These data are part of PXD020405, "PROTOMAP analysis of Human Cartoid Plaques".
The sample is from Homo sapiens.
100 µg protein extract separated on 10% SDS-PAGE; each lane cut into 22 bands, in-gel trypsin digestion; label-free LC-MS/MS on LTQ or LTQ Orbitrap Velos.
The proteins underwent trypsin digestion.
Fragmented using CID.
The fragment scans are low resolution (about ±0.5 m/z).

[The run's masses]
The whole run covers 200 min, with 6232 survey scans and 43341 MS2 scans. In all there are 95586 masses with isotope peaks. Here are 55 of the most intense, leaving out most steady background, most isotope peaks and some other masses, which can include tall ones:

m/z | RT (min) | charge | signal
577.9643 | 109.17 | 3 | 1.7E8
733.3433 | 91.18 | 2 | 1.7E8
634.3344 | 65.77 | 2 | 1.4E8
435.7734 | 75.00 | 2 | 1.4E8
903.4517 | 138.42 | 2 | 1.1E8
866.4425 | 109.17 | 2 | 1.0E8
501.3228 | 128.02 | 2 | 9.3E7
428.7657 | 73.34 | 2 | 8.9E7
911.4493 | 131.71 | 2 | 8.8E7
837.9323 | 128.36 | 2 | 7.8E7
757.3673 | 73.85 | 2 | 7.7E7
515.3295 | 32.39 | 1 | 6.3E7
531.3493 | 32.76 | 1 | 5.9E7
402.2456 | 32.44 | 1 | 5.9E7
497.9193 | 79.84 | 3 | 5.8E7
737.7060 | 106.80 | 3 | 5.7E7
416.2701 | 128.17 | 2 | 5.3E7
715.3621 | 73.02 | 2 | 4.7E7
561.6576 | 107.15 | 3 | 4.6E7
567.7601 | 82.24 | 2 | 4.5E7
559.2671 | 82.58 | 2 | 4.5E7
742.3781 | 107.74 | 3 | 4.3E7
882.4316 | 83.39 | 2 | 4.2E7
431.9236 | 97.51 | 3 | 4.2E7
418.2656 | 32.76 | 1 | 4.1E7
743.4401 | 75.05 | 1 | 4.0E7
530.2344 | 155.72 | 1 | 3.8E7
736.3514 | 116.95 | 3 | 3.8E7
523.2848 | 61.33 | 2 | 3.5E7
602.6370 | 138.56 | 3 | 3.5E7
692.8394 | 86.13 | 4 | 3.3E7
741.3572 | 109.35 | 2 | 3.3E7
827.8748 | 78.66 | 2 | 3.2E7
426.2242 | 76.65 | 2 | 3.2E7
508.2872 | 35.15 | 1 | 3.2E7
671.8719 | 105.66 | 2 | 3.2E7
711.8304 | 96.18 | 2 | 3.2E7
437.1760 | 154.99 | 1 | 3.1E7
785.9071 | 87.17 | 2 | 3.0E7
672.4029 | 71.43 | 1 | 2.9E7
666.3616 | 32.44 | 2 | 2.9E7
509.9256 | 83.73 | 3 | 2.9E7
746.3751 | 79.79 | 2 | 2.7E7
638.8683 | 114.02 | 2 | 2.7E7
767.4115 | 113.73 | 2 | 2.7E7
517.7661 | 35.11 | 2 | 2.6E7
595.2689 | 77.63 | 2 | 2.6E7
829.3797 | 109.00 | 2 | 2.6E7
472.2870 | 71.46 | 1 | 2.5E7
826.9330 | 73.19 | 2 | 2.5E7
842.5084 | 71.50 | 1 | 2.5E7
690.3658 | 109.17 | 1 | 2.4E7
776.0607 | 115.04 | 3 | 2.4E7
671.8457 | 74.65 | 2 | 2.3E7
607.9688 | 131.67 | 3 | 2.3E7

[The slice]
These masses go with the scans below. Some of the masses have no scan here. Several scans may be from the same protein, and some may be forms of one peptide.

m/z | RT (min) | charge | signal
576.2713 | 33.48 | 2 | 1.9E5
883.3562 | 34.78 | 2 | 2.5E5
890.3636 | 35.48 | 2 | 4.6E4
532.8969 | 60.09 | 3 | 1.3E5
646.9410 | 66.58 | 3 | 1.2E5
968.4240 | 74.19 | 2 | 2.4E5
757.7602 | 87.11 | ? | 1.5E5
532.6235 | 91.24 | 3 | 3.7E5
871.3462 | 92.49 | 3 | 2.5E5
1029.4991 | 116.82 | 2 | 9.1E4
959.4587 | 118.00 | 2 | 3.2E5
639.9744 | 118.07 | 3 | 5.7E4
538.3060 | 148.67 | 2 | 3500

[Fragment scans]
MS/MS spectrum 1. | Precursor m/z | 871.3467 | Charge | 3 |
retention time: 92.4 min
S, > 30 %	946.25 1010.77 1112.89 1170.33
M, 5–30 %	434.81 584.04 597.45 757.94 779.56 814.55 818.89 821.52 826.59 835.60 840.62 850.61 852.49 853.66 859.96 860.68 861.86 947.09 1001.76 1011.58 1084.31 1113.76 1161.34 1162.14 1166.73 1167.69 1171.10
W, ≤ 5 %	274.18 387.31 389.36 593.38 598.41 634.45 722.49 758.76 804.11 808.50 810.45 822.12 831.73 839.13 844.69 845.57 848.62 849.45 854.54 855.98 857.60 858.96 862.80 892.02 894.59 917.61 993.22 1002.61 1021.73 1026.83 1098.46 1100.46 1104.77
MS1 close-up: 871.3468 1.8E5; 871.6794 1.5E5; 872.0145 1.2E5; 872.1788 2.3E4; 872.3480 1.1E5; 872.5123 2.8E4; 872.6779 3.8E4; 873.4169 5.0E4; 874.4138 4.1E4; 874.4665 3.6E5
Assigned peaks: 387.31 [y3+], 634.45 [y11++], 757.94 [y13++], 859.96 [y15++], 917.61 [y16++], 946.25 [y17++], 1010.77 [y18++], 1084.31 [y19++], 1112.89 [y20++], 1170.33 [y21++], 274.18 [b2+], 1098.46 [b10+], 584.04 [y10++ or b11-H2O++]
Plausible peptides: {"C(cam)LDGFEGDGFSC(cam)TPSNPC(cam)SHPDR": "secure"}

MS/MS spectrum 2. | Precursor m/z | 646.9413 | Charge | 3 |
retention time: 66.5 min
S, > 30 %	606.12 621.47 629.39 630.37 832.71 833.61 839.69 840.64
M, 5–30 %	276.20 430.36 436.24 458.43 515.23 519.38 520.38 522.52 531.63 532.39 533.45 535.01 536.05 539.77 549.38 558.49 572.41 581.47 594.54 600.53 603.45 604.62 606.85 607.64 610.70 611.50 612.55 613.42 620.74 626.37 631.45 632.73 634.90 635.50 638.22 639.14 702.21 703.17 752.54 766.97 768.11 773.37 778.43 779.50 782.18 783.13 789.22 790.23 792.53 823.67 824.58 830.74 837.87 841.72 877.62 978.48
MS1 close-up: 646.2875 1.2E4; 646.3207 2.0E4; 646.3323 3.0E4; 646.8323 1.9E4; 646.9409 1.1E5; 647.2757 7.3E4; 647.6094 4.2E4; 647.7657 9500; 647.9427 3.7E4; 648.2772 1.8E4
Assigned peaks: 436.24 [y3+], 549.38 [y4+], 606.12 [y5+], 778.43 [y7+], 877.62 [y8+], 978.48 [y9+], 558.49 [y10++], 702.21 [y13++], 782.18 [y14++], 832.71 [y15++], 613.42 [y16+++], 276.20 [b2+], 581.47 [b10++], 752.54 [b14++], 635.50 [y12-H2O++], 572.41 [b10-H2O++], 779.50 [y7+ isotope]
Plausible peptides: {"TC(pam)TC(cam)DTAHTVGDGLTC(cam)R": "favoured"}

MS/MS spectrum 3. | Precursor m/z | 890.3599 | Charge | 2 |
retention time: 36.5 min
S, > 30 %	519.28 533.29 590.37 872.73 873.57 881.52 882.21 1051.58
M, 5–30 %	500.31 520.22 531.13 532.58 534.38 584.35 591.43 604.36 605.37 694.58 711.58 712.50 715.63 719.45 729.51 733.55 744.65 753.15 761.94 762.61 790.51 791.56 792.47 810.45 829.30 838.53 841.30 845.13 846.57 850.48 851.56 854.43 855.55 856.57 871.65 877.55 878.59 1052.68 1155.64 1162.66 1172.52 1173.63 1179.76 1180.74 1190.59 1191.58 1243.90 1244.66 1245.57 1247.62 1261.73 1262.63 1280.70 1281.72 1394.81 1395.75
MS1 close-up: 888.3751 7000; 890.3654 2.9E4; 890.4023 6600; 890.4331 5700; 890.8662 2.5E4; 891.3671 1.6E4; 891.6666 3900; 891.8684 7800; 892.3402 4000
Assigned peaks: 519.28 [y4+], 590.37 [y5+], 719.45 [y6+], 790.51 [y7+], 877.55 [y8+], 1051.58 [y9+], 1179.76 [y10+], 1280.70 [y11+], 1394.81 [y12+], 761.94 [y13++], 810.45 [y14++], 500.31 [b4+], 729.51 [b6+], 1190.59 [b10+], 1261.73 [b11+], 584.35 [b5-NH3+], 712.50 [b6-NH3+], 1172.52 [b10-H2O+], 1173.63 [b10-NH3+], 1244.66 [b11-NH3+], 881.52 [precursor-H2O++], 520.22 [y4+ isotope], 591.43 [y5+ isotope], 791.56 [y7+ isotope], 878.59 [y8+ isotope], 1052.68 [y9+ isotope], 1180.74 [y10+ isotope], 1191.58 [b10+ isotope], 1245.57 [b11-NH3+ isotope], 1281.72 [y11+ isotope]
Plausible peptides: {"C(cam)PQNTQC(pam)SAEAPSC(cam)R": "probable"}

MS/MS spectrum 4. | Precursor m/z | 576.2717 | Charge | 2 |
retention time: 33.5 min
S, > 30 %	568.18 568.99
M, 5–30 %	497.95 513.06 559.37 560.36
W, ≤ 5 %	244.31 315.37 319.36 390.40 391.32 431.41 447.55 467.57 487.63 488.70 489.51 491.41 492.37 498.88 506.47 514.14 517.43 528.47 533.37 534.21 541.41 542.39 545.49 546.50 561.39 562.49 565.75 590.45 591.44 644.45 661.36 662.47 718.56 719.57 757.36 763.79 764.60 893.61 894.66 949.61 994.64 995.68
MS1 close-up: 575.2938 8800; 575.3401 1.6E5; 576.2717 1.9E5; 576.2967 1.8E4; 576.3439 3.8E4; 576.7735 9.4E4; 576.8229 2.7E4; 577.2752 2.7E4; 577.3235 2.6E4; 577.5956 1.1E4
Assigned peaks: 390.40 [y4+], 491.41 [y5+], 568.18 [precursor-NH3++]
Plausible peptides: {"SATC(pam)QVTADGK": "outside chance"}

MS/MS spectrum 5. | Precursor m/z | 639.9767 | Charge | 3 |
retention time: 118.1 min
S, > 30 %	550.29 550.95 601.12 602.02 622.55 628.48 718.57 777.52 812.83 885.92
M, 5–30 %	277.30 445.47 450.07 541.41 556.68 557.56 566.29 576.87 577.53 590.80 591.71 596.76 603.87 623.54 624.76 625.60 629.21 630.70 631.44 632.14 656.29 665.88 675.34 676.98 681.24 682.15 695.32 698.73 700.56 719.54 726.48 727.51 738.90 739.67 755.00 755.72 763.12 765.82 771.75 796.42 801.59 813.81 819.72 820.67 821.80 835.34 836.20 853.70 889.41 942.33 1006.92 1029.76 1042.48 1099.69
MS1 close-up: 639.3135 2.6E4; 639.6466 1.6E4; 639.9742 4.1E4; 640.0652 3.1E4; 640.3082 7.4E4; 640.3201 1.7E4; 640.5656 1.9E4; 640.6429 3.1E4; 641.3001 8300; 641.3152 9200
Assigned peaks: 566.29 [y5+], 726.48 [y6+], 889.41 [y7+], 445.47 [y7++], 1099.69 [y9+], 550.29 [y9++], 601.12 [y10++], 885.92 [y15++], 277.30 [b2+], 718.57 [b6+], 819.72 [b7+], 1029.76 [b9+], 676.98 [b11++], 812.83 [y14-H2O++], 700.56 [b6-H2O+], 801.59 [b7-H2O+], 450.07 [b8-H2O++], 719.54 [b6+ isotope], 727.51 [y6+ isotope]
Plausible peptides: {"FEVTLQTPLYC(cam)SMNSK": "secure"}

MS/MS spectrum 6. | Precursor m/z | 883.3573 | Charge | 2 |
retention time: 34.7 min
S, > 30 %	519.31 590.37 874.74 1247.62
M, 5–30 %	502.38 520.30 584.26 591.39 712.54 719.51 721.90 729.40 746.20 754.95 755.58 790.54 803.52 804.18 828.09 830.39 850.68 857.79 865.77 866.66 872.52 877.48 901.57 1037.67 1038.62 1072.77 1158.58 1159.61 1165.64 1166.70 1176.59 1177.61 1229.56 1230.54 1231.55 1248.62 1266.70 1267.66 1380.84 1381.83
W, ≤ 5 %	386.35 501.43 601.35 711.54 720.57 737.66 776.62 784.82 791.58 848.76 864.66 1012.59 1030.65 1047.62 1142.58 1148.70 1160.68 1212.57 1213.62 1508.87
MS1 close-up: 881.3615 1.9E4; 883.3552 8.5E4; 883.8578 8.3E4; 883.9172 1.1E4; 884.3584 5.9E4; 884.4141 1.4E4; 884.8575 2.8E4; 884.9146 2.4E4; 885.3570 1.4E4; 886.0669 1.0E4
Against scan 3, the neutral mass is about 14.01 Da lighter. Recurring here: that scan's b6+, y4+, y5+, y6+, y7+ and y8+. Shifted by that mass: scan 3's b10+ to 1176.59, b11+ to 1247.62, y9+ to 1037.67, y10+ to 1165.64, y11+ to 1266.70.
Assigned peaks: 519.31 [y4+], 590.37 [y5+], 719.51 [y6+], 790.54 [y7+], 877.48 [y8+], 1037.67 [y9+], 1165.64 [y10+], 1266.70 [y11+], 1380.84 [y12+], 1508.87 [y13+], 754.95 [y13++], 803.52 [y14++], 386.35 [b3+], 601.35 [b5+], 729.40 [b6+], 1047.62 [b9+], 1176.59 [b10+], 1247.62 [b11+], 501.43 [y4-H2O+], 502.38 [y4-NH3+], 746.20 [y13-H2O++], 584.26 [b5-NH3+], 711.54 [b6-H2O+], 712.54 [b6-NH3+], 872.52 [b7-NH3+], 1030.65 [b9-NH3+], 1158.58 [b10-H2O+], 1159.61 [b10-NH3+], 1229.56 [b11-H2O+], 1230.54 [b11-NH3+], 874.74 [precursor-H2O++], 520.30 [y4+ isotope], 591.39 [y5+ isotope], 720.57 [y6+ isotope], 791.58 [y7+ isotope], 1038.62 [y9+ isotope], 1160.68 [b10-NH3+ isotope], 1166.70 [y10+ isotope], 1177.61 [b10+ isotope], 1231.55 [b11-NH3+ isotope], 1267.66 [y11+ isotope], 1381.83 [y12+ isotope]
Plausible peptides: {"C(cam)PQNTQC(cam)SAEAPSC(cam)R": "secure"}

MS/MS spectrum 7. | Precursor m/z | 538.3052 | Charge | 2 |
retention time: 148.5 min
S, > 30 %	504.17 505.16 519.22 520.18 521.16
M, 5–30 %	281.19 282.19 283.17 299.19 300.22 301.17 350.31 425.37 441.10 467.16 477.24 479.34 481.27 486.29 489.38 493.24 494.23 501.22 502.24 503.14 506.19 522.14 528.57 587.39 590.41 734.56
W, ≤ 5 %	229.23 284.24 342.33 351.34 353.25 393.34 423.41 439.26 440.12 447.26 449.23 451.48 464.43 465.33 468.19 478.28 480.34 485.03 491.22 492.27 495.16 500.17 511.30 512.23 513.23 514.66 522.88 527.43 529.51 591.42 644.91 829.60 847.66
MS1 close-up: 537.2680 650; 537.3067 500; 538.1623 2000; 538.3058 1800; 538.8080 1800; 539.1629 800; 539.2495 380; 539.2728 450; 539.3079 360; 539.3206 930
Assigned peaks: 229.23 [y2+], 342.33 [y3+], 489.38 [y4+], 590.41 [y5+], 486.29 [b5+], 587.39 [b6+], 734.56 [b7+], 847.66 [b8+], 829.60 [b8-H2O+], 591.42 [y5+ isotope]
Plausible peptides: {"GDVTLTFLPL": "uncertain"}

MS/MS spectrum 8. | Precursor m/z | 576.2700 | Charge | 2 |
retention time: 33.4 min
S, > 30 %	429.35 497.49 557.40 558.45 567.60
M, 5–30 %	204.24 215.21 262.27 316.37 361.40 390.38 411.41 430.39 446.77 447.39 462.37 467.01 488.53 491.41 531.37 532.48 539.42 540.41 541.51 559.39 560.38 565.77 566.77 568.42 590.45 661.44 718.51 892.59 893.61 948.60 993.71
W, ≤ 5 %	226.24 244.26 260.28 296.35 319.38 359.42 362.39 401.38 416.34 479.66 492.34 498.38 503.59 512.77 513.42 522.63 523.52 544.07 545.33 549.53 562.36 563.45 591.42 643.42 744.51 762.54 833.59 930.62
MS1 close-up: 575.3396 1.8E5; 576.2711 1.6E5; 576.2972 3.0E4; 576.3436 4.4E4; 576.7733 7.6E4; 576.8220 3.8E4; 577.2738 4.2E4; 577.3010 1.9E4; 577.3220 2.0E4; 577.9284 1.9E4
Assigned peaks: 204.24 [y2+], 319.38 [y3+], 390.38 [y4+], 491.41 [y5+], 590.45 [y6+], 718.51 [y7+], 892.59 [y8+], 497.49 [y9++], 260.28 [b3+], 562.36 [b5+], 661.44 [b6+], 762.54 [b7+], 833.59 [b8+], 948.60 [b9+], 488.53 [y9-H2O++], 416.34 [b4-H2O+], 545.33 [b5-NH3+], 643.42 [b6-H2O+], 744.51 [b7-H2O+], 930.62 [b9-H2O+], 567.60 [precursor-H2O++], 492.34 [y5+ isotope], 591.42 [y6+ isotope], 893.61 [y8+ isotope]
Plausible peptides: {"SATC(pam)QVTADGK": "probable"}

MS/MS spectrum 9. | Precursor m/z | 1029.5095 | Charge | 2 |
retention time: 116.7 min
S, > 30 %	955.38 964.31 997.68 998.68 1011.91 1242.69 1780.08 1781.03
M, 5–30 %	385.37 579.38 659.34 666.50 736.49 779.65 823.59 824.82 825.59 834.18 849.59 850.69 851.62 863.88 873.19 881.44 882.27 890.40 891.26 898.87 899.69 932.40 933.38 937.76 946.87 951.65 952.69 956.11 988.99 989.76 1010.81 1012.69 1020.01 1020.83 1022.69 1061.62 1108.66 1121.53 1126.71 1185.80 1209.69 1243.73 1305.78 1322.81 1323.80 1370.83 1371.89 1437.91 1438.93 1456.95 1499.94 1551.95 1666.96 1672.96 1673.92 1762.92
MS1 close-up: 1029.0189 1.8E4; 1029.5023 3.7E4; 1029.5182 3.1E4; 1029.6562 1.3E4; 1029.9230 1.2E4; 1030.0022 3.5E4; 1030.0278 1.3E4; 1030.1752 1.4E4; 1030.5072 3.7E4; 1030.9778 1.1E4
Assigned peaks: 385.37 [y3+], 579.38 [y5+], 666.50 [y6+], 779.65 [y7+], 850.69 [y8+], 951.65 [y9+], 1022.69 [y10+], 1185.80 [y11+], 1242.69 [y12+], 659.34 [a6+], 851.62 [y8+ isotope], 952.69 [y9+ isotope], 1243.73 [y12+ isotope]
Plausible peptides: {"SEDLLEQ(deam)GYATALSGHPLR": "uncertain", "SEDLLEQGYATALSGHPLR picked at isotope +1": "outside chance"}

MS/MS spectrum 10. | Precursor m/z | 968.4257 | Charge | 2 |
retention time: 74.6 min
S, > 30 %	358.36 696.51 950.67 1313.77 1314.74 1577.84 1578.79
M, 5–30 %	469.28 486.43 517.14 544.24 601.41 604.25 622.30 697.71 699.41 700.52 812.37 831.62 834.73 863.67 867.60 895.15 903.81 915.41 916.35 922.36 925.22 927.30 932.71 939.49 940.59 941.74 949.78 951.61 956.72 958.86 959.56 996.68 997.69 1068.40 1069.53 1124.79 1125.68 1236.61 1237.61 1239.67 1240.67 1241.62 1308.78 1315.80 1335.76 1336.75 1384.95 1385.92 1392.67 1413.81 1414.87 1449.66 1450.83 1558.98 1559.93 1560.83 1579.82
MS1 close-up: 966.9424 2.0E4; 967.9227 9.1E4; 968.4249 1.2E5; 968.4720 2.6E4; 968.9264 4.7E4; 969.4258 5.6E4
Assigned peaks: 544.24 [y5+], 601.41 [y6+], 700.52 [y7+], 863.67 [y8+], 950.67 [y9+], 1124.79 [y10+], 1237.61 [y11+], 1308.78 [y12+], 831.62 [y15++], 699.41 [b7+], 812.37 [b8+], 1236.61 [b11+], 1335.76 [b12+], 1392.67 [b13+], 932.71 [y9-H2O+], 959.56 [precursor-H2O++], 951.61 [y9+ isotope], 1125.68 [y10+ isotope], 1336.75 [b12+ isotope]
Plausible peptides: {"GGC(cam)HTDALC(pam)SYVGPGQSR": "favoured"}

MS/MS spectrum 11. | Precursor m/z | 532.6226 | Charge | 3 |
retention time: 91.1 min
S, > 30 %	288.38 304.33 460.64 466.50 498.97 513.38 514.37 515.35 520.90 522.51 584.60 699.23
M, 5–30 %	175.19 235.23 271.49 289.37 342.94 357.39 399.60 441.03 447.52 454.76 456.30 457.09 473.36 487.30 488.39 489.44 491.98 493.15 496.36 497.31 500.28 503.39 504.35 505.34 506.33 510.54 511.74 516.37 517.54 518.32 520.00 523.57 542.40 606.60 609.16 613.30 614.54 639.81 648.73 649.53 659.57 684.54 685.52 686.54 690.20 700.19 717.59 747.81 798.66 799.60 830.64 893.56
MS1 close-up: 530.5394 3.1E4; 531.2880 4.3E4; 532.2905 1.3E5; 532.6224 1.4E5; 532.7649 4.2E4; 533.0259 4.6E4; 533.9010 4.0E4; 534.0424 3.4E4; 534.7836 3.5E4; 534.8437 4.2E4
Assigned peaks: 175.19 [y1+], 456.30 [y8++], 491.98 [y9++], 584.60 [y11++], 893.56 [y8-H2O+]
Plausible peptides: {"APSATEGALTRTPAPR": "probable"}

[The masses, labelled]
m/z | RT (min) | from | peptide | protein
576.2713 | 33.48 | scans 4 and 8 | SATC(pam)QVTADGK | STAB1
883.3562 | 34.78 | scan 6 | C(cam)PQNTQC(cam)SAEAPSC(cam)R | STAB1
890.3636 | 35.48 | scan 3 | C(cam)PQNTQC(pam)SAEAPSC(cam)R | STAB1
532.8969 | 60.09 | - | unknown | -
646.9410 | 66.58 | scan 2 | TC(pam)TC(cam)DTAHTVGDGLTC(cam)R (uncertain) | STAB1, if the peptide is right
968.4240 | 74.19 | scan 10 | GGC(cam)HTDALC(pam)SYVGPGQSR (uncertain) | STAB1, if the peptide is right
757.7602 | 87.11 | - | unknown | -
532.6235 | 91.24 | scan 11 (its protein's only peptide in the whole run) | APSATEGALTRTPAPR | SCAND2P (rests on one peptide)
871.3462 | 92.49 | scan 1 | C(cam)LDGFEGDGFSC(cam)TPSNPC(cam)SHPDR | STAB1
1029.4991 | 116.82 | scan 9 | SEDLLEQ(deam)GYATALSGHPLR (uncertain) | STAB1, if the peptide is right
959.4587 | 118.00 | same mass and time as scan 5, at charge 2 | FEVTLQTPLYC(cam)SMNSK | CD109
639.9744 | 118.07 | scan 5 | FEVTLQTPLYC(cam)SMNSK | CD109
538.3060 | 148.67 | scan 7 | GDVTLTFLPL (only a guess) | CD109, if the peptide is right

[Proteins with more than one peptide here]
- Scans 1, 3, 6 and 8: 3 peptides of Stabilin-1 (STAB1, Q9NY15). These scans cover residues 204-218, 329-339 and 848-870 of its 2570 residues. Scans 2, 4, 9 and 10 may belong here too.